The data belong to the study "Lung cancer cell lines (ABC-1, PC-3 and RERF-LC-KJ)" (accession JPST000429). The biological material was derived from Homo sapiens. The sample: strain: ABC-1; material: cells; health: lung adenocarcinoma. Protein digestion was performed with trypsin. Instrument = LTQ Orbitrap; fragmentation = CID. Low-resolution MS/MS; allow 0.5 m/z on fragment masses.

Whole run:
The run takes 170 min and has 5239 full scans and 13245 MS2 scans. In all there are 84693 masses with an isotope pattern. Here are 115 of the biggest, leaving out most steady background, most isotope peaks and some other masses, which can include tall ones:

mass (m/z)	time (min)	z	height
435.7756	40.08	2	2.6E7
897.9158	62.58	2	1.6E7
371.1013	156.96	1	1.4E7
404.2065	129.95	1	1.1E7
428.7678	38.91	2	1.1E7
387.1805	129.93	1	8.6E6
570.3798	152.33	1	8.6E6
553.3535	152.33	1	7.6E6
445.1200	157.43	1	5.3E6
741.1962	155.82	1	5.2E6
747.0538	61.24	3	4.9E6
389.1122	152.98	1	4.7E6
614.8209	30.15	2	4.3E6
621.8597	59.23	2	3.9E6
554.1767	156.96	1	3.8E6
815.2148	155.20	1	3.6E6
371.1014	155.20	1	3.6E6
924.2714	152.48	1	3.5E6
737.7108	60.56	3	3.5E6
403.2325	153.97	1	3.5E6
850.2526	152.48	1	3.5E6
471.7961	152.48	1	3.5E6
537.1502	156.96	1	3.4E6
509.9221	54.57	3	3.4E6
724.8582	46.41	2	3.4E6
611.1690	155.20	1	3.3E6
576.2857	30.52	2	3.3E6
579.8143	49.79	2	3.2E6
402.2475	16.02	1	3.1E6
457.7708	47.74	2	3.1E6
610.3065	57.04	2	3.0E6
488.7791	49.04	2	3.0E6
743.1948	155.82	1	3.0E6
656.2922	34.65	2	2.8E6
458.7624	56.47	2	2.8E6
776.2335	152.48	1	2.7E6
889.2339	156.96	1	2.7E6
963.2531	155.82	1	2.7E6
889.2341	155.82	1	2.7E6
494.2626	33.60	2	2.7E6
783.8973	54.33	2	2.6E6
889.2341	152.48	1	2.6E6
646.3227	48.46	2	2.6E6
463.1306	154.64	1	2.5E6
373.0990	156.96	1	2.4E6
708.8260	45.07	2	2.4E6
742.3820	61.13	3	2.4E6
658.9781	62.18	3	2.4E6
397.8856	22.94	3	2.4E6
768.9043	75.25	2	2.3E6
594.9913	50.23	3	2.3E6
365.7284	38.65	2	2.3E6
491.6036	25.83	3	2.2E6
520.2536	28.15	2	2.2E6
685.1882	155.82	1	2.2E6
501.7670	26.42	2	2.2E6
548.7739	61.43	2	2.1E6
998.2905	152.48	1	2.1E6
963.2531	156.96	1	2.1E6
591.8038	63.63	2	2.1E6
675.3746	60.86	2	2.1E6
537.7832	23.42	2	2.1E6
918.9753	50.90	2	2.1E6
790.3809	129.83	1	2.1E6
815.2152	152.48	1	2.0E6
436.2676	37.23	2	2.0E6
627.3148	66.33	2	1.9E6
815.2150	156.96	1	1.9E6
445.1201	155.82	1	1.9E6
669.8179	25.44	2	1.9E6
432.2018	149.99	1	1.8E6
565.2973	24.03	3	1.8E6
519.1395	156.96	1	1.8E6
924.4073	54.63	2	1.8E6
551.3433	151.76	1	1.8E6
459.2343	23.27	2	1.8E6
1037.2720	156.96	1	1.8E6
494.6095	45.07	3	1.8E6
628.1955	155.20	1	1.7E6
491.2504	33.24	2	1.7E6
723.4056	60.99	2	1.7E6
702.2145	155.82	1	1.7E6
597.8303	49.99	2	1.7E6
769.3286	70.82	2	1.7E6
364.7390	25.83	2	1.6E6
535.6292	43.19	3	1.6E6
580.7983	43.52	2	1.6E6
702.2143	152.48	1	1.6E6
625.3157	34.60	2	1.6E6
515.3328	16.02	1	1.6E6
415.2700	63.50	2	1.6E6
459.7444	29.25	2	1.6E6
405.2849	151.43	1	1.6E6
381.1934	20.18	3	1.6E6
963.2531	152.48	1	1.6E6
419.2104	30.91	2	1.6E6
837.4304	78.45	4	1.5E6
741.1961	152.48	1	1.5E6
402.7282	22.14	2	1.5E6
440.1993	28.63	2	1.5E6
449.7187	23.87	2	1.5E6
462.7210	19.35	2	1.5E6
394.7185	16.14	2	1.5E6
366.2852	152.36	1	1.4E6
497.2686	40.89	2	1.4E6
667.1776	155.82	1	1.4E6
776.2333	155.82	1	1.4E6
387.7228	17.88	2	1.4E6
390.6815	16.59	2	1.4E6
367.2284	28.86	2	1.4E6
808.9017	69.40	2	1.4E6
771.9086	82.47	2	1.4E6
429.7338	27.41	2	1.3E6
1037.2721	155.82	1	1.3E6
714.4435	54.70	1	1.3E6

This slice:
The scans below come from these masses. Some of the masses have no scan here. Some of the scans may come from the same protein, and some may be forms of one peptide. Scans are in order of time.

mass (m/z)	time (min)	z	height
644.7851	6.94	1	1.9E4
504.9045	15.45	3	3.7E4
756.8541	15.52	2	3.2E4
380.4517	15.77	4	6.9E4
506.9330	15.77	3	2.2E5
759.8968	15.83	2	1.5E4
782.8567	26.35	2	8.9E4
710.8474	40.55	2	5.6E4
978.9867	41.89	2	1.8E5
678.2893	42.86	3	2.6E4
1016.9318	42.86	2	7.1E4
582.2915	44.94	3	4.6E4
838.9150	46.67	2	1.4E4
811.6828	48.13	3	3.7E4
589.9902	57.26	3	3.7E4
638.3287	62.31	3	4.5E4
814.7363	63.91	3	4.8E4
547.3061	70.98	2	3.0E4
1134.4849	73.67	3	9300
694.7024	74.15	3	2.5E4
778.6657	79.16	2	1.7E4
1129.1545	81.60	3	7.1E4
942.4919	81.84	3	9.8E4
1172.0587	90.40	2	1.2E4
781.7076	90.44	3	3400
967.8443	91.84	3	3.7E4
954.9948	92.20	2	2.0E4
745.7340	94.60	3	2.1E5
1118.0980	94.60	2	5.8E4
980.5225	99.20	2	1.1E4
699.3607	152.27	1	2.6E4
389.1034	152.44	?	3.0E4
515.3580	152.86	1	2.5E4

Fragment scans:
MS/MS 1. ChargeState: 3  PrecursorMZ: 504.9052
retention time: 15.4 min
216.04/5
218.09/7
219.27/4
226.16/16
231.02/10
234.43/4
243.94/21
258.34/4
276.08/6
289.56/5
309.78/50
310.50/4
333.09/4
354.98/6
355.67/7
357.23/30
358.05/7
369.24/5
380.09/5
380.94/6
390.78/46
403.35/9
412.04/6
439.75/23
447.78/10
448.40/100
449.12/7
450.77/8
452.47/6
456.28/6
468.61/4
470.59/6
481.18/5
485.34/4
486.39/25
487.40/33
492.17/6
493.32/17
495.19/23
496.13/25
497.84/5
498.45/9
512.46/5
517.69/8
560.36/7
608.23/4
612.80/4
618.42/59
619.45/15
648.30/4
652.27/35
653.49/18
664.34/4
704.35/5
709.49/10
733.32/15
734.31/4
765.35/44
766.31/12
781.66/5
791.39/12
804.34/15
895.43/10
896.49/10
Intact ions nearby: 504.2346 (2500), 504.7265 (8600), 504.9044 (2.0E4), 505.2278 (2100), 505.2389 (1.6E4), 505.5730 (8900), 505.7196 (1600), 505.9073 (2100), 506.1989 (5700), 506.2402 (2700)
Shortlist:
#1 RPEDPNADPSSEAK (prob. 90%)
From: Melanophilin (MLPH, Q9BV36)
Fragment assignments:
m/z 218.09: y(2)
m/z 226.16: a(2)
m/z 309.78: y(6)^2
m/z 390.78: b(7)^2
m/z 448.40: b(8)^2
m/z 450.77: y(9)-H2O^2
m/z 498.45: b(4)
m/z 618.42: y(6)
m/z 619.45: y(6)+i
m/z 648.30: b(12)^2
m/z 709.49: b(6)
m/z 733.32: y(7)
m/z 734.31: y(7)+i
m/z 804.34: y(8)
m/z 895.43: b(8)

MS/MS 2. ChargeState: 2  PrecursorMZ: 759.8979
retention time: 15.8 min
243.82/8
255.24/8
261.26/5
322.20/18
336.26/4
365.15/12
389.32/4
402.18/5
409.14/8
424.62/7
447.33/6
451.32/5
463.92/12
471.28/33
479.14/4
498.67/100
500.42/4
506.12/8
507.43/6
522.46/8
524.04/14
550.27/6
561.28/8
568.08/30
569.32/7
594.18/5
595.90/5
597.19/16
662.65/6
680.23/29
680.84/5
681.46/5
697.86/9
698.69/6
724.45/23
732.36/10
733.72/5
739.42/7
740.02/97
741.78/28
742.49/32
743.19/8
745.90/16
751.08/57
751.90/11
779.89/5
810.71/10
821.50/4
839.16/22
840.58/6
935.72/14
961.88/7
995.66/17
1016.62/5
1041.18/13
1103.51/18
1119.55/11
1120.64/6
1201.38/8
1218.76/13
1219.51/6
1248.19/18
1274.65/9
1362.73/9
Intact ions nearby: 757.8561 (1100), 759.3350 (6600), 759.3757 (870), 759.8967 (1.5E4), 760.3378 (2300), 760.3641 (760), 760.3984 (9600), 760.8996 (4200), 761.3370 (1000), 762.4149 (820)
Shortlist:
#1 ALHSDRPPSASQPR (prob. 99%)
From: von Willebrand factor A domain-containing protein 5A (VWA5A, O00534)
Fragment assignments:
m/z 255.24: y(2)-NH3
m/z 322.20: b(3)
m/z 409.14: b(4)
m/z 498.67: y(9)^2
m/z 506.12: b(5)-H2O
m/z 524.04: b(5)
m/z 680.23: b(6)
m/z 724.45: y(13)^2 or y(7)-H2O
m/z 742.49: y(7)
m/z 751.08: prec-H2O^2
m/z 821.50: y(8)-H2O
m/z 995.66: y(9)
m/z 1119.55: b(11)
m/z 1120.64: b(11)+i

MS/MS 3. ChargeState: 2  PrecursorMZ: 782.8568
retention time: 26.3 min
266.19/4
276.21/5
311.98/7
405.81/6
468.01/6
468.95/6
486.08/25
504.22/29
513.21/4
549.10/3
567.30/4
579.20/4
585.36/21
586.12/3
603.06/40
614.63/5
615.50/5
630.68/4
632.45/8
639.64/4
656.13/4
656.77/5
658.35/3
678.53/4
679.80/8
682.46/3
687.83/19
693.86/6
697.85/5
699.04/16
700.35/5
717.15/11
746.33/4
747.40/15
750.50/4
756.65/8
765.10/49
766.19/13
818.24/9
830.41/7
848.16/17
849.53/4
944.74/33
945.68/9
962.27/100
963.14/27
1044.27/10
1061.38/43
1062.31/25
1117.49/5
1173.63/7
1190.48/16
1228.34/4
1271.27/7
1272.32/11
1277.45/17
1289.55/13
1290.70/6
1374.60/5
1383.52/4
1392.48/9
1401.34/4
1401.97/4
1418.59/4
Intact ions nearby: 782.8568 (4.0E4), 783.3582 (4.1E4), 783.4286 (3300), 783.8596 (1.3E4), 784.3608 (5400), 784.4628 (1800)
Shortlist:
#1 TADSEVNTDQDIEK (prob. 99%)
From: RING finger protein 214 (RNF214, Q8ND24)
Fragment assignments:
m/z 276.21: y(2)
m/z 486.08: b(5)-H2O
m/z 504.22: y(4) or b(5)
m/z 585.36: b(6)-H2O
m/z 603.06: b(6)
m/z 632.45: y(5)
m/z 687.83: y(12)-H2O^2
m/z 699.04: b(7)-H2O
m/z 717.15: b(7)
m/z 747.40: y(6)
m/z 818.24: b(8)
m/z 830.41: y(7)-H2O
m/z 848.16: y(7)
m/z 962.27: y(8)
m/z 963.14: y(8)+i
m/z 1044.27: b(10)-NH3
m/z 1061.38: y(9)
m/z 1062.31: y(9)+i
m/z 1190.48: y(10)
m/z 1272.32: b(12)-NH3
m/z 1277.45: y(11)
m/z 1289.55: b(12)
m/z 1290.70: b(12)+i
m/z 1374.60: y(12)-H2O
m/z 1392.48: y(12)
m/z 1401.34: b(13)-NH3
m/z 1418.59: b(13)

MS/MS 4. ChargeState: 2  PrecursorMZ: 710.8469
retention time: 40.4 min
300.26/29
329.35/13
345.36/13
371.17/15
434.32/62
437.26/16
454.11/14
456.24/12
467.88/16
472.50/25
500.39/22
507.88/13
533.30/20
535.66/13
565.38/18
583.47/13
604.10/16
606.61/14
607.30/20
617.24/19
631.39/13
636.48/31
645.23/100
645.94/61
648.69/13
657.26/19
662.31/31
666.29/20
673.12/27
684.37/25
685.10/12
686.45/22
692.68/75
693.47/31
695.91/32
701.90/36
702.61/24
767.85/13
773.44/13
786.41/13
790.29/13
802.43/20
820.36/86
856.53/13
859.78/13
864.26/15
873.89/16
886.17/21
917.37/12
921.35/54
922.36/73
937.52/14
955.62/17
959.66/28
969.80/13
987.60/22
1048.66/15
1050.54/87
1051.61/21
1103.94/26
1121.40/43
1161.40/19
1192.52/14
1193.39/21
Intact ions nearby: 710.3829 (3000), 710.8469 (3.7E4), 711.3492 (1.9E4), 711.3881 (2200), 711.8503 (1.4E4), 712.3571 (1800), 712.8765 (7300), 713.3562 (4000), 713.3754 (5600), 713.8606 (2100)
Shortlist:
#1 MPAAETTGEVC[+71.0371]LK (prob. 90%)
From: von Willebrand factor A domain-containing protein 5A (VWA5A, O00534)
Fragment assignments:
m/z 300.26: b(3)
m/z 371.17: b(4)
m/z 434.32: y(3)
m/z 500.39: b(5)
m/z 533.30: y(4)
m/z 662.31: y(5)
m/z 684.37: b(7)-H2O
m/z 701.90: prec-H2O^2
m/z 802.43: y(7)-H2O
m/z 820.36: y(7)
m/z 921.35: y(8)
m/z 987.60: b(10)
m/z 1050.54: y(9)
m/z 1051.61: y(9)+i
m/z 1121.40: y(10)
m/z 1161.40: b(11)
m/z 1192.52: y(11)

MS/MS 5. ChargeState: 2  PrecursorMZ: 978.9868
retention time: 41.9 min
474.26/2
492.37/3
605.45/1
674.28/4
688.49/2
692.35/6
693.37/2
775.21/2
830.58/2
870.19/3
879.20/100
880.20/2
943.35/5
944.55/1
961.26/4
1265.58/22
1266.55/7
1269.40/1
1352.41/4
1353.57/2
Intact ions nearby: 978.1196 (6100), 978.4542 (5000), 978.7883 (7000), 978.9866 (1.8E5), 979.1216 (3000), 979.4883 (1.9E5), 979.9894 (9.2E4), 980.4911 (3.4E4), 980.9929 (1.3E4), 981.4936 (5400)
Shortlist:
#1 C[+71.0371]DVC[+71.0371]EKSFKSISNLNK (prob. 60%)
#2 something else (prob. 40%)
From: Zinc finger protein 840 (ZNF840P, A6NDX5), if the peptide is right
Fragment assignments:
m/z 674.28: b(5)-H2O
m/z 688.49: y(6)
m/z 879.20: a(7)
m/z 1265.58: y(11)
m/z 1266.55: y(11)+i
m/z 1269.40: b(10)

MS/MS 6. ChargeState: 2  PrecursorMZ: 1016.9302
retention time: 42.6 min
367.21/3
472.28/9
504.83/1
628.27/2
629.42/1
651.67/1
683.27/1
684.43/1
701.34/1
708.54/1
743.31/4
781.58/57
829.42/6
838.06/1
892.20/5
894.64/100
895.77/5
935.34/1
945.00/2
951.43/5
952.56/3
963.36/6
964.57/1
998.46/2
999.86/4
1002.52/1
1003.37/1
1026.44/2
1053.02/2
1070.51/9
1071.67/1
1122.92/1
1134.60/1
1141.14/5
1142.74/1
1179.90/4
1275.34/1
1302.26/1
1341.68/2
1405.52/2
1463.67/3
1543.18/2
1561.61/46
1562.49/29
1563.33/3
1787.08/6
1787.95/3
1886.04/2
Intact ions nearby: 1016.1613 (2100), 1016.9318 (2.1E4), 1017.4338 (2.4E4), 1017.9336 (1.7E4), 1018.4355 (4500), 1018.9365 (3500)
Shortlist:
#1 AC[+71.0371]PEPPPEAPTEDDHDEL (prob. 90%)
From: Glucosidase 2 subunit beta (PRKCSH, P14314)
Fragment assignments:
m/z 472.28: b(4)
m/z 628.27: y(5)
m/z 629.42: y(5)+i
m/z 743.31: y(6)
m/z 781.58: y(14)^2
m/z 829.42: b(15)^2
m/z 892.20: b(8)
m/z 894.64: y(16)^2
m/z 951.43: b(17)^2
m/z 963.36: b(9)
m/z 1070.51: y(9)
m/z 1071.67: y(9)+i
m/z 1561.61: y(14)
m/z 1562.49: y(14)+i

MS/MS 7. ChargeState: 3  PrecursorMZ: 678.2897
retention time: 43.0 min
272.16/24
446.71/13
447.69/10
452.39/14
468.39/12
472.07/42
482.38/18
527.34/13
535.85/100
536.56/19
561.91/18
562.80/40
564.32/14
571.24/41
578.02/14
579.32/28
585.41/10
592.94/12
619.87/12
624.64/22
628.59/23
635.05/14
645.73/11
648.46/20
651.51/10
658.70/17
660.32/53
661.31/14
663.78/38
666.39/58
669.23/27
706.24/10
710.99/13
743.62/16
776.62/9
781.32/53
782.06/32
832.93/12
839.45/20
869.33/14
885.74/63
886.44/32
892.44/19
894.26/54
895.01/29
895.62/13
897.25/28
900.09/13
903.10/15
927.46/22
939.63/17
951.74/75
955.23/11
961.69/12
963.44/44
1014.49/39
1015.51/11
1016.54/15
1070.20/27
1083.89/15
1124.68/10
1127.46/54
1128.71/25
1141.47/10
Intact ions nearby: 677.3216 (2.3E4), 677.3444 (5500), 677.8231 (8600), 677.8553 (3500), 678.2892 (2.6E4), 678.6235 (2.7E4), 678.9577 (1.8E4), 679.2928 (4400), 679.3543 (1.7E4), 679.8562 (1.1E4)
Same neutral mass as scan 6, in a different charge state and at about the same time. Shared peaks include scan 6's b(4), b(8), b(9), b(17)^2, y(14)^2 and y(16)^2.
Shortlist:
#1 AC[+71.0371]PEPPPEAPTEDDHDEL (prob. 90%)
From: Glucosidase 2 subunit beta (PRKCSH, P14314)
Fragment assignments:
m/z 472.07: b(4)
m/z 482.38: b(9)^2
m/z 535.85: y(9)^2
m/z 571.24: y(10)^2
m/z 645.73: b(12)^2
m/z 666.39: b(6)
m/z 781.32: y(14)^2
m/z 892.44: b(8)
m/z 894.26: y(16)^2
m/z 951.74: b(17)^2
m/z 963.44: b(9)
m/z 1141.47: y(10)

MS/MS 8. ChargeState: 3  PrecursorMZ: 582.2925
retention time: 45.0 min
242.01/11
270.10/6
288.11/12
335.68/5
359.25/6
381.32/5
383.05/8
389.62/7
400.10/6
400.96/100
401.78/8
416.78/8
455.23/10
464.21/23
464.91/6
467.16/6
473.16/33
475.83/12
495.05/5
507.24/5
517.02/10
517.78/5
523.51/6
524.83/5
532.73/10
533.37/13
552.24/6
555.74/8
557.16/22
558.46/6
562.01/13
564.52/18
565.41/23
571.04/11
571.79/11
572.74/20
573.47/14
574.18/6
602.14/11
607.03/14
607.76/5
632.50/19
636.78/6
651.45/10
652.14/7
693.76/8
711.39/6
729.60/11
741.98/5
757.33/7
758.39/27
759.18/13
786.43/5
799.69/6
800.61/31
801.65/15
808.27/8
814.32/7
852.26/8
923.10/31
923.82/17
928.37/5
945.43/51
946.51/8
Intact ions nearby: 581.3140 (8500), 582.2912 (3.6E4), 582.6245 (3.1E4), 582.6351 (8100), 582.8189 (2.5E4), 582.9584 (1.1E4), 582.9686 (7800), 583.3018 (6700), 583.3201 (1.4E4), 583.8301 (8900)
Shortlist:
#1 AGDKDDITEPAVC[+71.0371]ALR (prob. 90%)
From: Junction plakoglobin (JUP, P14923)
Fragment assignments:
m/z 288.11: y(2)
m/z 359.25: y(3)
m/z 400.96: y(7)^2
m/z 464.21: b(9)-H2O^2
m/z 473.16: b(9)^2
m/z 533.37: y(4)
m/z 557.16: b(11)^2
m/z 572.74: y(10)^2
m/z 602.14: b(6)
m/z 607.03: b(12)^2
m/z 632.50: y(5)
m/z 729.60: b(14)^2
m/z 800.61: y(7)
m/z 801.65: y(7)+i
m/z 945.43: b(9)
m/z 946.51: b(9)+i

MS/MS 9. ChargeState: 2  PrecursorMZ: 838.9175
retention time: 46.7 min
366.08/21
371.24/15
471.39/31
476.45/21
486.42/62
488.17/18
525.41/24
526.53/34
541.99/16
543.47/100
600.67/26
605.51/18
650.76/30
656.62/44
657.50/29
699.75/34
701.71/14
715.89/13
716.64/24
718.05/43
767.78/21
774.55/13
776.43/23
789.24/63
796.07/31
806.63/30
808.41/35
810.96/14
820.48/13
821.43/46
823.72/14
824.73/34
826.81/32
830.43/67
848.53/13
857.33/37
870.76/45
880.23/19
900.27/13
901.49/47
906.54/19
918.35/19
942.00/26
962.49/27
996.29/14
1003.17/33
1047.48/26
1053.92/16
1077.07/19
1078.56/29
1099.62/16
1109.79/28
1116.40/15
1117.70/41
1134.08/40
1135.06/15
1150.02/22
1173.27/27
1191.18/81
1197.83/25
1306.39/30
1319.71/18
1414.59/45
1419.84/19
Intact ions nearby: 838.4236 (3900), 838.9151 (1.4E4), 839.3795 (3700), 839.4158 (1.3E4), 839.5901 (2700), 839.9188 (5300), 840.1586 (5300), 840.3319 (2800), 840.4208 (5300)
Shortlist:
#1 EIESTDTAC[+71.0371]IGPTLR (prob. 90%)
From: Exocyst complex component 6B (EXOC6B, Q9Y2D4)
Fragment assignments:
m/z 371.24: y(3)-H2O
m/z 486.42: y(4)
m/z 525.41: y(5)-H2O
m/z 543.47: y(5)
m/z 656.62: y(6)
m/z 718.05: y(13)^2
m/z 774.55: y(14)^2
m/z 776.43: b(7)
m/z 901.49: y(8)
m/z 1099.62: y(10)-H2O
m/z 1116.40: b(10)-H2O
m/z 1117.70: y(10)

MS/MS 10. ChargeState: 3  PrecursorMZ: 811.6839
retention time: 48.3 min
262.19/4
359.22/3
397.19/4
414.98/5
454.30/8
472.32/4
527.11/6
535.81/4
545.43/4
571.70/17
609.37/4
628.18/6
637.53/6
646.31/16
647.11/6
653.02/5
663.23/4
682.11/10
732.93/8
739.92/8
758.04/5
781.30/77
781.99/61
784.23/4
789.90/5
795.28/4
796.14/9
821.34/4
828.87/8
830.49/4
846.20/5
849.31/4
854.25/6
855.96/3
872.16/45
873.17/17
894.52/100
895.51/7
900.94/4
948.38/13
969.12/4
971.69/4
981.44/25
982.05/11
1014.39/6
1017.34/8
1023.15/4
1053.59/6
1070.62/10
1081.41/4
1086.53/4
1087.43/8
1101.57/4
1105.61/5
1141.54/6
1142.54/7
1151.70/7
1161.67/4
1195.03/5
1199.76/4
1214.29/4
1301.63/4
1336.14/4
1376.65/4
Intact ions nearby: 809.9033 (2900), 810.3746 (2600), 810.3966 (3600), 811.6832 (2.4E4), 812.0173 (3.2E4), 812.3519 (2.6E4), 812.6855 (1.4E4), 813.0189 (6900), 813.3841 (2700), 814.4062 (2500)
Relative to scan 7, the neutral mass is about 400.18 Da heavier. The peaks in common include that scan's y(9)^2, y(10), y(10)^2 and y(16)^2. Moved by the same mass, divided by the ion's charge: scan 7's b(9)^2 to 682.11 (b(13)^2 here), y(14)^2 to 981.44 (y(17)^2 here).
Shortlist:
#1 MTPAAC[+71.0371]PEPPPEAPTEDDHDEL (prob. 90%)
From: Glucosidase 2 subunit beta (PRKCSH, P14314)
Fragment assignments:
m/z 472.32: b(5)
m/z 535.81: y(9)^2
m/z 571.70: y(10)^2
m/z 646.31: b(6)
m/z 682.11: b(13)^2
m/z 732.93: y(13)^2
m/z 781.30: y(14)^2 or b(15)^2
m/z 872.16: y(7)
m/z 873.17: y(7)+i
m/z 894.52: y(16)^2
m/z 981.44: y(17)^2
m/z 1017.34: y(18)^2
m/z 1070.62: y(9)
m/z 1087.43: b(20)^2
m/z 1141.54: y(10)

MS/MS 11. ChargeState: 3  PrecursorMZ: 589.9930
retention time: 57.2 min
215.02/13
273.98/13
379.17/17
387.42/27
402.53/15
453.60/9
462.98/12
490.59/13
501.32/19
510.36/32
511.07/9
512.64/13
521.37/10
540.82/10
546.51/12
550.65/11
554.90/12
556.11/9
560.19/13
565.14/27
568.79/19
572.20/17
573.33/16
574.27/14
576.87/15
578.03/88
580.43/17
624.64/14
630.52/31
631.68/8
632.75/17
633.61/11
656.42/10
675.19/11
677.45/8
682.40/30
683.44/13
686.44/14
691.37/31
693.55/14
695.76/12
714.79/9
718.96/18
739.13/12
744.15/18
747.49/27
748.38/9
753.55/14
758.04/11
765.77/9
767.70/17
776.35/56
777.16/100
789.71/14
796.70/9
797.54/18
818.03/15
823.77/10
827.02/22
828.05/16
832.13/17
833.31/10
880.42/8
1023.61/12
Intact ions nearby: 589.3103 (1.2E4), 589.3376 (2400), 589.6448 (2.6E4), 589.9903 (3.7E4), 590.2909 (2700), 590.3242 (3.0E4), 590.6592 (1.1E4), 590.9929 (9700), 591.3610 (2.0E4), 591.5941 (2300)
Shortlist:
#1 TLIQC[+71.0371]LGSVGRQAGHR as its M+1 isotope (prob. 65%)
#2 something else (prob. 35%)
From: Cullin-associated NEDD8-dissociated protein 2 (CAND2, O75155), if the peptide is right
Fragment assignments:
m/z 215.02: b(2)
m/z 630.52: b(5)
m/z 631.68: b(5)+i
m/z 656.42: y(12)^2
m/z 691.37: b(13)-H2O^2 or b(13)-NH3^2
m/z 777.16: y(14)^2
m/z 880.42: y(8)

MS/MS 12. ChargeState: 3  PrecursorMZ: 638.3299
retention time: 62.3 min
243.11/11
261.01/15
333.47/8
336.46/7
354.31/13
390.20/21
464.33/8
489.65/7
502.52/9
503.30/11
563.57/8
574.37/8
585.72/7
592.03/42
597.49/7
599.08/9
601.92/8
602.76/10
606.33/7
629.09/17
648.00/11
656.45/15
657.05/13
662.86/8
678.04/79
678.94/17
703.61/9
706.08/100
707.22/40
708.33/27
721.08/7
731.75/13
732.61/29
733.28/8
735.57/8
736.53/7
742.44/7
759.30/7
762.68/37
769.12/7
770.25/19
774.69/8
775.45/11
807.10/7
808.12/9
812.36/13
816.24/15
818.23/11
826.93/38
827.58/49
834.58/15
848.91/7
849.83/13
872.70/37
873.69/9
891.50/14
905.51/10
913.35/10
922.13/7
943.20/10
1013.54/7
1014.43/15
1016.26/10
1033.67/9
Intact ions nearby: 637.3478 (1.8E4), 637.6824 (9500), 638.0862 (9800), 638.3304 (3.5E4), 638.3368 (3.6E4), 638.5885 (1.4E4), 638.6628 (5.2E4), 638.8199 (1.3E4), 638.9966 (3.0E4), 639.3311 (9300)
Shortlist:
#1 MEEIVEGC[+71.0371]TGALHILAR (prob. 90%)
From: Junction plakoglobin (JUP, P14923) (or a close relative)
Fragment assignments:
m/z 243.11: b(2)-H2O
m/z 261.01: b(2)
m/z 390.20: b(3)
m/z 503.30: b(4)
m/z 563.57: y(10)^2
m/z 574.37: a(5)
m/z 592.03: y(11)^2
m/z 656.45: y(12)^2
m/z 706.08: y(13)^2
m/z 762.68: y(14)^2
m/z 769.12: b(14)-H2O^2
m/z 775.45: y(7)-H2O
m/z 826.93: y(15)^2
m/z 834.58: b(15)^2
m/z 891.50: y(16)^2

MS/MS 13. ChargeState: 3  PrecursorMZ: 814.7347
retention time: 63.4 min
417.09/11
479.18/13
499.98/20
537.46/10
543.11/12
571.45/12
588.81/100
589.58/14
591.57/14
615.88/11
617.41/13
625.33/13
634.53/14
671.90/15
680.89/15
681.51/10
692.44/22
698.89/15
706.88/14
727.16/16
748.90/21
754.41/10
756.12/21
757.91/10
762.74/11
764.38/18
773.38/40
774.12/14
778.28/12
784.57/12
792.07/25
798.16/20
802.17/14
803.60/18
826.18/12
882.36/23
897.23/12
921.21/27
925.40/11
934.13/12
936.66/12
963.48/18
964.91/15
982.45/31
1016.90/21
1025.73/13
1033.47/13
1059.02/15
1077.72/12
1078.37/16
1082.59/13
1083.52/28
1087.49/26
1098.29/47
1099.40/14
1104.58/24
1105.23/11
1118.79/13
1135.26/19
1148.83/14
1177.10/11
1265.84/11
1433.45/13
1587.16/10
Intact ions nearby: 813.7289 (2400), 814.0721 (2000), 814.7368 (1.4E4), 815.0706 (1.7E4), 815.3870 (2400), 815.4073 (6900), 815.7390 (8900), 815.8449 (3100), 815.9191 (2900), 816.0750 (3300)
Shortlist:
#1 [+42.0106]-AASEVAGVVANAPSPPESSSLC[+71.0371]ASK (prob. 90%)
From: RING finger protein 214 (RNF214, Q8ND24)
Fragment assignments:
m/z 479.18: y(4)
m/z 499.98: b(5)
m/z 588.81: y(11)^2
m/z 680.89: y(13)^2
m/z 727.16: b(8)
m/z 773.38: y(15)^2
m/z 826.18: b(9)
m/z 882.36: b(19)^2
m/z 897.23: b(10)
m/z 936.66: y(19)^2
m/z 982.45: y(9) or b(21)^2
m/z 1082.59: b(12)
m/z 1105.23: b(23)^2

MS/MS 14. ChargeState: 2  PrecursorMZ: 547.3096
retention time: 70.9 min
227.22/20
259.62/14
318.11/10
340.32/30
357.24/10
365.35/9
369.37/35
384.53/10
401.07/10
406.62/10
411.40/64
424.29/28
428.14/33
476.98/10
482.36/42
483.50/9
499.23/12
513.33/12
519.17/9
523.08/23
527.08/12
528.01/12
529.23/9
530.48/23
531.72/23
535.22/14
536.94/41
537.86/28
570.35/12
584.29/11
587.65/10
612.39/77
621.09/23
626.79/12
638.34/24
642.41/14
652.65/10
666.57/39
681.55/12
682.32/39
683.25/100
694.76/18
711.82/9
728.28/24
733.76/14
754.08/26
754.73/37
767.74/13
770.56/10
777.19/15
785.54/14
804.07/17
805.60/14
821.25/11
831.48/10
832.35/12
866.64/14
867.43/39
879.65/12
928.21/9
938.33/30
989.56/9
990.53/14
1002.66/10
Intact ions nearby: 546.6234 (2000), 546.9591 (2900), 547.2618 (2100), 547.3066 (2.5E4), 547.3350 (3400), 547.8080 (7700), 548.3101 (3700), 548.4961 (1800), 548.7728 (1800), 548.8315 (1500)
Shortlist:
#1 ARALEAAALAH (prob. 99%)
From: MAP kinase-activated protein kinase 2 (MAPKAPK2, P49137)
Fragment assignments:
m/z 227.22: y(2)
m/z 340.32: y(3)
m/z 411.40: y(4)
m/z 482.36: y(5)
m/z 483.50: y(5)+i
m/z 612.39: b(6)
m/z 682.32: y(7)
m/z 683.25: b(7)
m/z 866.64: y(9)
m/z 867.43: b(9)

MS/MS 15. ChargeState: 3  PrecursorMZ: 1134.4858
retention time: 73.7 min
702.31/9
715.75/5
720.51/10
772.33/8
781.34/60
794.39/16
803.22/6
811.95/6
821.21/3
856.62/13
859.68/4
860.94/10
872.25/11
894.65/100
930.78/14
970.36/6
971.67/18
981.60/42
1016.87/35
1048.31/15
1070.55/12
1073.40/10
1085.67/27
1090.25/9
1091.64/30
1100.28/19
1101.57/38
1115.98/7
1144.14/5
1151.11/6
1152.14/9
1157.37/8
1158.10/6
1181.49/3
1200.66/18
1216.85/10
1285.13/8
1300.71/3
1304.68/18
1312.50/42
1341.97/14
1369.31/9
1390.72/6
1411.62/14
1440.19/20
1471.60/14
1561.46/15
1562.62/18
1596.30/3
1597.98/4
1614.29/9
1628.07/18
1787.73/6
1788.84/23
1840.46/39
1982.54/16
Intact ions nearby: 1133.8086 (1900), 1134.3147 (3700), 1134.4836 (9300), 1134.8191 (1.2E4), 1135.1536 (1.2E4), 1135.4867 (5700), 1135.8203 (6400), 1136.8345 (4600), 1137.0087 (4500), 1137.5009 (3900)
Against scan 10, the neutral mass is about 968.41 Da heavier. Recurring here: scan 10's y(7), y(16)^2, y(17)^2 and y(18)^2. Shifted by that mass, divided by the ion's charge: that scan's y(13)^2 to 1216.85 (y(22)^2 here).
Shortlist:
#1 C[+71.0371]EYLM[+15.9949]ELMTPAAC[+71.0371]PEPPPEAPTEDDHDEL (prob. 60%)
#2 C[+71.0371]EYLMELM[+15.9949]TPAAC[+71.0371]PEPPPEAPTEDDHDEL (prob. 30%)
From: Glucosidase 2 subunit beta (PRKCSH, P14314)
Fragment assignments (first sequence):
m/z 772.33: y(14)-H2O^2
m/z 781.34: y(14)^2
m/z 856.62: b(14)^2
m/z 872.25: y(7)
m/z 894.65: y(16)^2
m/z 981.60: y(17)^2
m/z 1016.87: y(18)^2
m/z 1100.28: b(8)
m/z 1151.11: y(21)^2
m/z 1157.37: b(20)-H2O^2
m/z 1216.85: y(22)^2
m/z 1369.31: b(11)
m/z 1411.62: y(25)^2
m/z 1440.19: b(12)
m/z 1561.46: y(14)
m/z 1614.29: y(28)^2 or b(13)
m/z 1787.73: y(16)
m/z 1840.46: b(15)

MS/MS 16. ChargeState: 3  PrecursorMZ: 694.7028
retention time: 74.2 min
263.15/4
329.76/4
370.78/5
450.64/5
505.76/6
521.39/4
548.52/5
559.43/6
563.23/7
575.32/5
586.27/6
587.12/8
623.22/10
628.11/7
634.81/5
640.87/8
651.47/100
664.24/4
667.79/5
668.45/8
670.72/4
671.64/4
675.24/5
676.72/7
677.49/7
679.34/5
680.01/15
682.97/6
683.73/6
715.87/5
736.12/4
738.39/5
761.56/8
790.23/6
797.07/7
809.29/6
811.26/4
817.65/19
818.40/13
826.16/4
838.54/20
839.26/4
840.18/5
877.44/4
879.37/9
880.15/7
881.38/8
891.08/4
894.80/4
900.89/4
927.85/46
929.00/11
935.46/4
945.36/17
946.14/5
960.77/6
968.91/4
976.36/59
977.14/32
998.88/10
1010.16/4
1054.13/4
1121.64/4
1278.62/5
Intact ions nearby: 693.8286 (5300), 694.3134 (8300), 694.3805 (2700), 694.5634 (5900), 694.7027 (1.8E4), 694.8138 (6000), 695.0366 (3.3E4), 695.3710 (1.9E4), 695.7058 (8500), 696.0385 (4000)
Shortlist:
#1 MPGYLRPETAQGIFLNFK (prob. 99%)
From: Glycine--tRNA ligase (GARS1, P41250)
Fragment assignments:
m/z 521.39: y(4)
m/z 623.22: b(11)^2
m/z 651.47: b(12)^2
m/z 668.45: y(5)
m/z 682.97: y(12)^2
m/z 817.65: y(14)^2
m/z 838.54: y(7)
m/z 927.85: y(16)^2
m/z 976.36: y(17)^2

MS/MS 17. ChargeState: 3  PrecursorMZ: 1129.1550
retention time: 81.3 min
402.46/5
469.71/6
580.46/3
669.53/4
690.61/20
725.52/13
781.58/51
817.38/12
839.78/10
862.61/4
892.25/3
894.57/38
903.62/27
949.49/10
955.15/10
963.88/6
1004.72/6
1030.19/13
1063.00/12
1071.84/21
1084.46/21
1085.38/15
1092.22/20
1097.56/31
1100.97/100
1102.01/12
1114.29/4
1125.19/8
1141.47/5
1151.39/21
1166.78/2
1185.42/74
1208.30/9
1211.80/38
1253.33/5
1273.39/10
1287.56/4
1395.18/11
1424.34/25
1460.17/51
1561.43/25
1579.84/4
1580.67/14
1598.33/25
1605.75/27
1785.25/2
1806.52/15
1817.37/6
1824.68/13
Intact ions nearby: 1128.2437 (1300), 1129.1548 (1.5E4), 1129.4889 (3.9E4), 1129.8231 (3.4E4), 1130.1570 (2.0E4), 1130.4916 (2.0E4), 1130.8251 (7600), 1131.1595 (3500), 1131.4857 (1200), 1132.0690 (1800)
Against scan 10, the neutral mass is about 952.41 Da heavier. Shared peaks include scan 10's y(10) and y(16)^2. Shifted by that mass: scan 10's b(5) to 1424.34 (b(12) here), b(6) to 1598.33 (b(13) here).
Shortlist:
#1 C[+71.0371]EYLMELMTPAAC[+71.0371]PEPPPEAPTEDDHDEL (prob. 90%)
From: Glucosidase 2 subunit beta (PRKCSH, P14314)
Fragment assignments:
m/z 781.58: y(14)^2
m/z 894.57: y(16)^2
m/z 903.62: b(15)-H2O^2
m/z 955.15: y(8)-H2O
m/z 1084.46: b(8)
m/z 1085.38: b(8)+i
m/z 1100.97: y(20)^2
m/z 1141.47: y(10)
m/z 1151.39: y(21)^2
m/z 1185.42: b(9)
m/z 1273.39: y(23)^2
m/z 1424.34: b(12)
m/z 1460.17: y(26)^2
m/z 1561.43: y(14)
m/z 1598.33: b(13)
m/z 1806.52: b(15)-H2O
m/z 1824.68: b(15)

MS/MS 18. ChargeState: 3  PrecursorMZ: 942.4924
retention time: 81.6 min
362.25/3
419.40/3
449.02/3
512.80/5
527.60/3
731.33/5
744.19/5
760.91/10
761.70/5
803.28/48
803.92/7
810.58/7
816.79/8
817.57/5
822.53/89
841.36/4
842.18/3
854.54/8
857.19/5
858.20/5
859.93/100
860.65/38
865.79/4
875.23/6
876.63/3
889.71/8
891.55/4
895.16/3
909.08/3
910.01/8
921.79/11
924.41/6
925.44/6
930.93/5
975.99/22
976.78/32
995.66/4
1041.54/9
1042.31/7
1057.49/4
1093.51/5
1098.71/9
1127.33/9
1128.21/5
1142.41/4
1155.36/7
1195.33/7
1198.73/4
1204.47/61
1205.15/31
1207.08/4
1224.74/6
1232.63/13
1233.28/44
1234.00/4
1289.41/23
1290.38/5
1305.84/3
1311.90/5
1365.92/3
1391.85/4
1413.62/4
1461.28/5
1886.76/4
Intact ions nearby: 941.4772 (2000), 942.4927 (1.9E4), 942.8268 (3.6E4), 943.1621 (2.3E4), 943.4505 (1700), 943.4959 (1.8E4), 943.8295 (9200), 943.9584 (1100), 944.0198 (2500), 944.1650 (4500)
Shortlist:
#1 TFIGPGGNMPGYLRPETAQGIFLNFK (prob. 98%)
From: Glycine--tRNA ligase (GARS1, P41250)
Fragment assignments:
m/z 362.25: b(3)
m/z 419.40: b(4)
m/z 731.33: b(14)^2
m/z 744.19: b(8)
m/z 760.91: y(13)^2
m/z 803.28: y(22)^3
m/z 822.53: y(23)^3
m/z 859.93: y(24)^3
m/z 875.23: b(9)
m/z 895.16: b(17)^2
m/z 921.79: b(18)-H2O^2
m/z 975.99: y(17)^2
m/z 1041.54: y(18)^2
m/z 1098.71: y(19)^2
m/z 1127.33: y(20)^2
m/z 1204.47: y(22)^2
m/z 1232.63: y(23)^2
m/z 1289.41: y(24)^2

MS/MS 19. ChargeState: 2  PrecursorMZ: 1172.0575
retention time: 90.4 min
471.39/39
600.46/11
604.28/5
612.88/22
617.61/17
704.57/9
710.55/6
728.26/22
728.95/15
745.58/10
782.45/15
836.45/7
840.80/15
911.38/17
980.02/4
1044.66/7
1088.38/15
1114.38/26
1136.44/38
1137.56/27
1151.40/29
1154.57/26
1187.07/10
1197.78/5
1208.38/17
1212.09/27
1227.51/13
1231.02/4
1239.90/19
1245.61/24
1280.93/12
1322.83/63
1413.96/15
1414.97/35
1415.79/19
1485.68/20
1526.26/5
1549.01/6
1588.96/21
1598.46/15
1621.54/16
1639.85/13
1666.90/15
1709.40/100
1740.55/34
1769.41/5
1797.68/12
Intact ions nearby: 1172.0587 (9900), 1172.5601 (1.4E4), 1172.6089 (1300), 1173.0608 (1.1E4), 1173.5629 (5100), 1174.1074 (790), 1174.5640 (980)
Shortlist:
#1 IDQFLQLADYDWMTGDLGNK (prob. 99%)
From: Exocyst complex component 6B (EXOC6B, Q9Y2D4)
Fragment assignments:
m/z 600.46: b(5)-NH3
m/z 617.61: b(5)
m/z 704.57: y(7)
m/z 745.58: b(6)
m/z 1044.66: b(9)
m/z 1136.44: y(10)
m/z 1137.56: y(10)+i
m/z 1322.83: b(11)
m/z 1414.97: y(12)
m/z 1415.79: y(12)+i
m/z 1485.68: y(13)
m/z 1639.85: b(13)
m/z 1740.55: b(14)
m/z 1797.68: b(15)

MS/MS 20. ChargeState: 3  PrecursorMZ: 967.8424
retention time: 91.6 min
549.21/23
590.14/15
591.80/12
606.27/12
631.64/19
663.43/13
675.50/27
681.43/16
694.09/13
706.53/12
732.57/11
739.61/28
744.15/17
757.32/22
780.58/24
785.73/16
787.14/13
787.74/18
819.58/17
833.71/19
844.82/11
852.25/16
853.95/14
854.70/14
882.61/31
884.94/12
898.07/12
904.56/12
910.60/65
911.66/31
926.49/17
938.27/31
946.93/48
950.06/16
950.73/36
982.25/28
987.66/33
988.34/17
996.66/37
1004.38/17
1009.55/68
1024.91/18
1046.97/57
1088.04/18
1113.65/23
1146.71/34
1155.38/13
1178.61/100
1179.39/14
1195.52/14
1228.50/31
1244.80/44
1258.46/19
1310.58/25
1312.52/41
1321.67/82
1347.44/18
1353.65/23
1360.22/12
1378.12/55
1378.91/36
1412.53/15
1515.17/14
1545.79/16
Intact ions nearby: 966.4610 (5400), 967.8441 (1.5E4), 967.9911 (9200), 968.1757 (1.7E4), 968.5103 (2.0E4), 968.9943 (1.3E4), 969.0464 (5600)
Shortlist:
#1 GPSIPGHPLQLFVFTDGEVTDTFSVIK (prob. 99%)
From: von Willebrand factor A domain-containing protein 5A (VWA5A, O00534)
Fragment assignments:
m/z 663.43: b(13)-H2O^2
m/z 706.53: y(13)^2
m/z 853.95: b(16)^2
m/z 882.61: b(17)^2
m/z 910.60: y(8)
m/z 911.66: y(8)+i
m/z 946.93: b(18)^2
m/z 987.66: b(19)-H2O^2
m/z 996.66: b(19)^2
m/z 1009.55: y(9)
m/z 1046.97: b(20)^2
m/z 1155.38: b(22)^2
m/z 1195.52: y(11)
m/z 1228.50: b(23)^2
m/z 1244.80: b(12)
m/z 1310.58: y(12)
m/z 1321.67: b(25)^2
m/z 1378.12: b(26)^2

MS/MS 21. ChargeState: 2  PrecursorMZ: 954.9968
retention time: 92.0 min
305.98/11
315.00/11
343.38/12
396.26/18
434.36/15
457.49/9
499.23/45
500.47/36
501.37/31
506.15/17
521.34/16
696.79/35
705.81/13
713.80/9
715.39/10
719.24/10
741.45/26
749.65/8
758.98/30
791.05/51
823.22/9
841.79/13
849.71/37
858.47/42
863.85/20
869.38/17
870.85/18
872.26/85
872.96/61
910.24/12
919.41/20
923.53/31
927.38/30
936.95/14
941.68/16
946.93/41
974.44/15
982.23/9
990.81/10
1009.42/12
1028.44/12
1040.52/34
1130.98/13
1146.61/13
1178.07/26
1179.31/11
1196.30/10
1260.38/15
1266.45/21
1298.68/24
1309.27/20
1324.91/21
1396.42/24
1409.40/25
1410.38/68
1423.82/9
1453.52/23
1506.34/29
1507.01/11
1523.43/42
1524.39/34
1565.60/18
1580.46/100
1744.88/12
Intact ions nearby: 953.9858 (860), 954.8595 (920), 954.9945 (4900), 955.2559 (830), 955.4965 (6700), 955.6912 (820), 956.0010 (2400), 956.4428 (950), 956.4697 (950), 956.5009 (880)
Shortlist:
#1 LGDAVEQGVINNTVLGYF (prob. 90%)
From: Glycine--tRNA ligase (GARS1, P41250)
Fragment assignments:
m/z 499.23: y(4)
m/z 869.38: b(9)
m/z 910.24: y(8)-NH3
m/z 927.38: y(8)
m/z 946.93: prec-NH3^2
m/z 982.23: b(10)
m/z 1040.52: y(9)
m/z 1196.30: y(11)
m/z 1410.38: b(14)
m/z 1453.52: y(13)
m/z 1523.43: b(15)
m/z 1524.39: b(15)+i
m/z 1580.46: b(16)

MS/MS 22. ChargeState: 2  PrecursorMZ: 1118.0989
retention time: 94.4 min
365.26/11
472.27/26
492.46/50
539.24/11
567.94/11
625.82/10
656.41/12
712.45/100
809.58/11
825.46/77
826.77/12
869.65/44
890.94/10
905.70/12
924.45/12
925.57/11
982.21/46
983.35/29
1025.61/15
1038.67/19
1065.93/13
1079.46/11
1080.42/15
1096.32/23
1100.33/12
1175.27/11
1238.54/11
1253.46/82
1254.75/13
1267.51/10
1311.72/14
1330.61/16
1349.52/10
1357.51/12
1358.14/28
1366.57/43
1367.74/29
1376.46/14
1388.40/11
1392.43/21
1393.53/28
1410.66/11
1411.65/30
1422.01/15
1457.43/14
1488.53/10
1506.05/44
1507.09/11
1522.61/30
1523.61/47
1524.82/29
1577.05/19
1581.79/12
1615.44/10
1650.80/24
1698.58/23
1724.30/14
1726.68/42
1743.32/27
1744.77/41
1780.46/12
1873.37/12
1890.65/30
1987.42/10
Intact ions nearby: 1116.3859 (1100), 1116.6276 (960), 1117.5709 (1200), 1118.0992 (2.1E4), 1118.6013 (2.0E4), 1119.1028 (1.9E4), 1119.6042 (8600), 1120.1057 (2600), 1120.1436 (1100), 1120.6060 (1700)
Against scan 21, this peptide measures about 326.20 Da heavier. Recurring here: scan 21's b(10), b(14) and b(15). Shifted by that mass: that scan's y(4) to 825.46 (y(7) here), y(8) to 1253.46 (y(11) here), y(9) to 1366.57 (y(12) here), y(11) to 1522.61 (y(14) here).
Shortlist:
#1 LGDAVEQGVINNTVLGYFIGR (prob. 99%)
From: Glycine--tRNA ligase (GARS1, P41250)
Fragment assignments:
m/z 492.46: y(4)
m/z 712.45: y(6)
m/z 825.46: y(7)
m/z 924.45: y(8)
m/z 982.21: b(10)
m/z 983.35: b(10)+i
m/z 1025.61: y(9)
m/z 1079.46: b(11)-NH3
m/z 1096.32: b(11)
m/z 1253.46: y(11)
m/z 1311.72: b(13)
m/z 1349.52: y(12)-NH3
m/z 1366.57: y(12)
m/z 1367.74: y(12)+i
m/z 1392.43: b(14)-H2O
m/z 1393.53: b(14)-NH3
m/z 1410.66: b(14)
m/z 1522.61: y(14)
m/z 1523.61: b(15)
m/z 1650.80: y(15)
m/z 1726.68: b(17)-NH3
m/z 1890.65: b(18)

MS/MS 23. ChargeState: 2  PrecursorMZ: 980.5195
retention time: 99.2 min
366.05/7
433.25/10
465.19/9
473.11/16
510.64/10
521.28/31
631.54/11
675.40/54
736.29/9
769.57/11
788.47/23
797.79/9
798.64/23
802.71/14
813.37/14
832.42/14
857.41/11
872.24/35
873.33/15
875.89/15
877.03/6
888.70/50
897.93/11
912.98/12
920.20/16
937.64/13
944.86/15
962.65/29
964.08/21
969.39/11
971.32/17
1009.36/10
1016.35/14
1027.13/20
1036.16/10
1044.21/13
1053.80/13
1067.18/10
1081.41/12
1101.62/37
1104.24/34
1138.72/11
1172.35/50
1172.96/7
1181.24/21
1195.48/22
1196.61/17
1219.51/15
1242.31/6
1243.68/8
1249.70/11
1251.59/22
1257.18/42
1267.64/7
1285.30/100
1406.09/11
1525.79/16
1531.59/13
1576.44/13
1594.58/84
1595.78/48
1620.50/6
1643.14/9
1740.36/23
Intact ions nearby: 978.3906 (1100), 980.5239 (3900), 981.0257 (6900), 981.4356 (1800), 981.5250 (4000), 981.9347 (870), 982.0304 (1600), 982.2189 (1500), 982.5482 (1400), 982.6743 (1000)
Shortlist:
#1 VTVEPQDSGTSALPLVSLF (prob. 99%)
From: Mannosyl-oligosaccharide glucosidase (MOGS, Q13724)
Fragment assignments:
m/z 366.05: y(3)
m/z 465.19: y(4)
m/z 675.40: y(6)
m/z 788.47: y(7)
m/z 971.32: prec-H2O^2
m/z 1101.62: b(11)
m/z 1104.24: y(11)
m/z 1172.35: b(12)
m/z 1267.64: b(13)-H2O
m/z 1285.30: b(13)
m/z 1531.59: y(15)
m/z 1594.58: b(16)

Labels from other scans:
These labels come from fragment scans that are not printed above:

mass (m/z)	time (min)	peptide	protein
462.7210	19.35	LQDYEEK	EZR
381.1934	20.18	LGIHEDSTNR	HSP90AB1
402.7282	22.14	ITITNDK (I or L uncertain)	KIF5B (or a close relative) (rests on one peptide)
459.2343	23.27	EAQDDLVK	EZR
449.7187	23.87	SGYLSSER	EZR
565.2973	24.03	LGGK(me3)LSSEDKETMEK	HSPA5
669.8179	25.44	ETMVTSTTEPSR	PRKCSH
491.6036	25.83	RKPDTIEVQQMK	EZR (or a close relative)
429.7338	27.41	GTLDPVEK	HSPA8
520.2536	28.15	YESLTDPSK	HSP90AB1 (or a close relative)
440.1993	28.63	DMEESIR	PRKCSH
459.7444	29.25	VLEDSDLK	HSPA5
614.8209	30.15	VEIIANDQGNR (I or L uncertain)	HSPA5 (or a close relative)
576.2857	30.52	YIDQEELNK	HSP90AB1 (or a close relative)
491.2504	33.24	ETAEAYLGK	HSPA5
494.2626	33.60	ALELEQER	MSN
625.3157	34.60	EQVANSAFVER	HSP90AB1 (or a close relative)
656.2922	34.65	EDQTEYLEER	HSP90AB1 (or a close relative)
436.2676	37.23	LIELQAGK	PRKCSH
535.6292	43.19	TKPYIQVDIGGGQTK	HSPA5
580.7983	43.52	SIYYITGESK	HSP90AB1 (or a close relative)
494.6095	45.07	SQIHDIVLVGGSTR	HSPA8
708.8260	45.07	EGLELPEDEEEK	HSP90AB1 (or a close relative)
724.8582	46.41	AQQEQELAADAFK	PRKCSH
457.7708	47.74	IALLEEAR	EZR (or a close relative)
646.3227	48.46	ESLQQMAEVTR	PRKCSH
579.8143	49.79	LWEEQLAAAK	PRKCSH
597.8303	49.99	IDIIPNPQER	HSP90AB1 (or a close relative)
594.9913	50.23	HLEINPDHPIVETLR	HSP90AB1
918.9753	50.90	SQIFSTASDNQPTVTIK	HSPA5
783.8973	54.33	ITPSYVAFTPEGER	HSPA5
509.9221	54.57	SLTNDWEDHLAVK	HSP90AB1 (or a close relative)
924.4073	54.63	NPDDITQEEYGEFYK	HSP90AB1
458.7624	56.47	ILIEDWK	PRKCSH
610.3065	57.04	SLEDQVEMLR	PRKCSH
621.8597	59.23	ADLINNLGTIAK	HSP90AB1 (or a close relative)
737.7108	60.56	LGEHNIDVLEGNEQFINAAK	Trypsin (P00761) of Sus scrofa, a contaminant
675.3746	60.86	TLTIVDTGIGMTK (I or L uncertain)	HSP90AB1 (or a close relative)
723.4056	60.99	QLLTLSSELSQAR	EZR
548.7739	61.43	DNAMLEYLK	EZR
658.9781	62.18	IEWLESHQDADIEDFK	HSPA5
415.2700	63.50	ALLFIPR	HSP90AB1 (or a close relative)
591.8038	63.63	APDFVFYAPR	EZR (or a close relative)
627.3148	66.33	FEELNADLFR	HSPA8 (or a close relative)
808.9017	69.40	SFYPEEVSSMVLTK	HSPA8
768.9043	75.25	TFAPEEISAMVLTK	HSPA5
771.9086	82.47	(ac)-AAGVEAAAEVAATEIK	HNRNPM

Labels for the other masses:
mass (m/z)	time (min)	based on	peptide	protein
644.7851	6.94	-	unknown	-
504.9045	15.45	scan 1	RPEDPNADPSSEAK	MLPH
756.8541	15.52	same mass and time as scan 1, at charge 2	RPEDPNADPSSEAK	MLPH
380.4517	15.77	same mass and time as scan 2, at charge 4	ALHSDRPPSASQPR	VWA5A
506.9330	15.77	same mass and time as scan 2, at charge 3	ALHSDRPPSASQPR	VWA5A
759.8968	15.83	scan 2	ALHSDRPPSASQPR	VWA5A
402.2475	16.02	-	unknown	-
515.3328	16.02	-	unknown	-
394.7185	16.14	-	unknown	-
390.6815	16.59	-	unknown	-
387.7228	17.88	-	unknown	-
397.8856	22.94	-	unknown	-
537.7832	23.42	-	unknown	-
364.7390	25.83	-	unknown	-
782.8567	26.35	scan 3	TADSEVNTDQDIEK	RNF214
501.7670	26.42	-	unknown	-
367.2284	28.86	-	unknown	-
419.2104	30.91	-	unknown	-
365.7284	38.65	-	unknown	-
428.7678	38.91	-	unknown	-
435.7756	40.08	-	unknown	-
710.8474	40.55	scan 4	MPAAETTGEVC[+71.0371]LK	VWA5A
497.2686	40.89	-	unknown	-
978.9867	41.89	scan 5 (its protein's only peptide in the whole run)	C[+71.0371]DVC[+71.0371]EKSFKSISNLNK (uncertain)	ZNF840P, if the peptide is right (rests on one peptide)
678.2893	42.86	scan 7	AC[+71.0371]PEPPPEAPTEDDHDEL	PRKCSH
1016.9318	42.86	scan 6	AC[+71.0371]PEPPPEAPTEDDHDEL	PRKCSH
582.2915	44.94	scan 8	AGDKDDITEPAVC[+71.0371]ALR	JUP
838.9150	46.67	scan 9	EIESTDTAC[+71.0371]IGPTLR	EXOC6B
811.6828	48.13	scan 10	MTPAAC[+71.0371]PEPPPEAPTEDDHDEL	PRKCSH
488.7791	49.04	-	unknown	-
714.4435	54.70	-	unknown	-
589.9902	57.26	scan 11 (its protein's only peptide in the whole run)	TLIQC[+71.0371]LGSVGRQAGHR as its M+1 isotope (uncertain)	CAND2, if the peptide is right (rests on one peptide)
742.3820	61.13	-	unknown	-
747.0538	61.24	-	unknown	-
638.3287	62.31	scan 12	MEEIVEGC[+71.0371]TGALHILAR	JUP (or a close relative)
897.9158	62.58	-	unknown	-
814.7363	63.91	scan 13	[+42.0106]-AASEVAGVVANAPSPPESSSLC[+71.0371]ASK	RNF214
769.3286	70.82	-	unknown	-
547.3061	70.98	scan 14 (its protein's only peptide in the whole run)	ARALEAAALAH	MAPKAPK2 (rests on one peptide)
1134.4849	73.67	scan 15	C[+71.0371]EYLM[+15.9949]ELMTPAAC[+71.0371]PEPPPEAPTEDDHDEL (site uncertain)	PRKCSH
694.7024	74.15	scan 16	MPGYLRPETAQGIFLNFK	GARS1
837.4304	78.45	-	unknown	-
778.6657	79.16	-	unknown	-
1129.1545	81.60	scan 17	C[+71.0371]EYLMELMTPAAC[+71.0371]PEPPPEAPTEDDHDEL	PRKCSH
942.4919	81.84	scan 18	TFIGPGGNMPGYLRPETAQGIFLNFK	GARS1
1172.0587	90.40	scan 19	IDQFLQLADYDWMTGDLGNK	EXOC6B
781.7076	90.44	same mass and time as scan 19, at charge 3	IDQFLQLADYDWMTGDLGNK	EXOC6B
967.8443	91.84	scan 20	GPSIPGHPLQLFVFTDGEVTDTFSVIK	VWA5A
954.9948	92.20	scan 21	LGDAVEQGVINNTVLGYF	GARS1
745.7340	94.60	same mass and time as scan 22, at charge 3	LGDAVEQGVINNTVLGYFIGR	GARS1
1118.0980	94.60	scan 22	LGDAVEQGVINNTVLGYFIGR	GARS1
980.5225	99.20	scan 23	VTVEPQDSGTSALPLVSLF	MOGS
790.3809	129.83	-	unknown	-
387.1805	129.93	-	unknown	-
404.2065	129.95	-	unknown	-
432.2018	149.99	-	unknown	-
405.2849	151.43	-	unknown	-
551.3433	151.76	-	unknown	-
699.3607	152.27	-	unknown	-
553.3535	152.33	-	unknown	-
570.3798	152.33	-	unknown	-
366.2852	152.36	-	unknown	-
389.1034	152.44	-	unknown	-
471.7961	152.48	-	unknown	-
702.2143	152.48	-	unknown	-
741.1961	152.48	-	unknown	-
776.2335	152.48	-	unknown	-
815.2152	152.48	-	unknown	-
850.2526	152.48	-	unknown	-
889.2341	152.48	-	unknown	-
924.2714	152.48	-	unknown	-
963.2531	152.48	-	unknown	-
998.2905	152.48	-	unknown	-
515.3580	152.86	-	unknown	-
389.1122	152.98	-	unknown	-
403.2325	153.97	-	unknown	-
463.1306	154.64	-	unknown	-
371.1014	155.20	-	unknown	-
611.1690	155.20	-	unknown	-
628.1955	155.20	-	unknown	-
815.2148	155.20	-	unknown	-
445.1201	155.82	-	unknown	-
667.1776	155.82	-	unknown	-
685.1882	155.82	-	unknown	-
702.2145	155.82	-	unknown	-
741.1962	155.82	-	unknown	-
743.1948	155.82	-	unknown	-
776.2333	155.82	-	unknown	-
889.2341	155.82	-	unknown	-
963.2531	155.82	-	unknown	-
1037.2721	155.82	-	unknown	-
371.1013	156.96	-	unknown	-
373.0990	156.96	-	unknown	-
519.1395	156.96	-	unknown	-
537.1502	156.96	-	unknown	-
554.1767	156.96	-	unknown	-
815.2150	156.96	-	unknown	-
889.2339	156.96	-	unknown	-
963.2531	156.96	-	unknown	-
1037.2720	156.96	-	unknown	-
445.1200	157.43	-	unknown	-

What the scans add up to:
- Scans 2, 4 and 20: 3 peptides of von Willebrand factor A domain-containing protein 5A (VWA5A, O00534). These scans cover residues 379-405, 507-519 and 631-644 of its 786 residues.
- Scans 3 and 13: 2 peptides of RING finger protein 214 (RNF214, Q8ND24). These scans cover residues 2-26 and 211-224 of its 703 residues.
- Scans 6, 7, 10, 15 and 17: 3 peptides of Glucosidase 2 subunit beta (PRKCSH, P14314). These scans cover residues 500-528 of its 528 residues.
- Scans 8 and 12: 2 peptides of Junction plakoglobin (JUP, P14923). These scans cover residues 445-460 and 556-572 of its 745 residues. 1 of the peptides could also come from a close relative.
- Scans 9 and 19: 2 peptides of Exocyst complex component 6B (EXOC6B, Q9Y2D4). These scans cover residues 24-38 and 618-637 of its 811 residues.
- Scans 16, 18, 21 and 22: 4 peptides of Glycine--tRNA ligase (GARS1, P41250). These scans cover residues 284-309 and 392-412 of its 739 residues.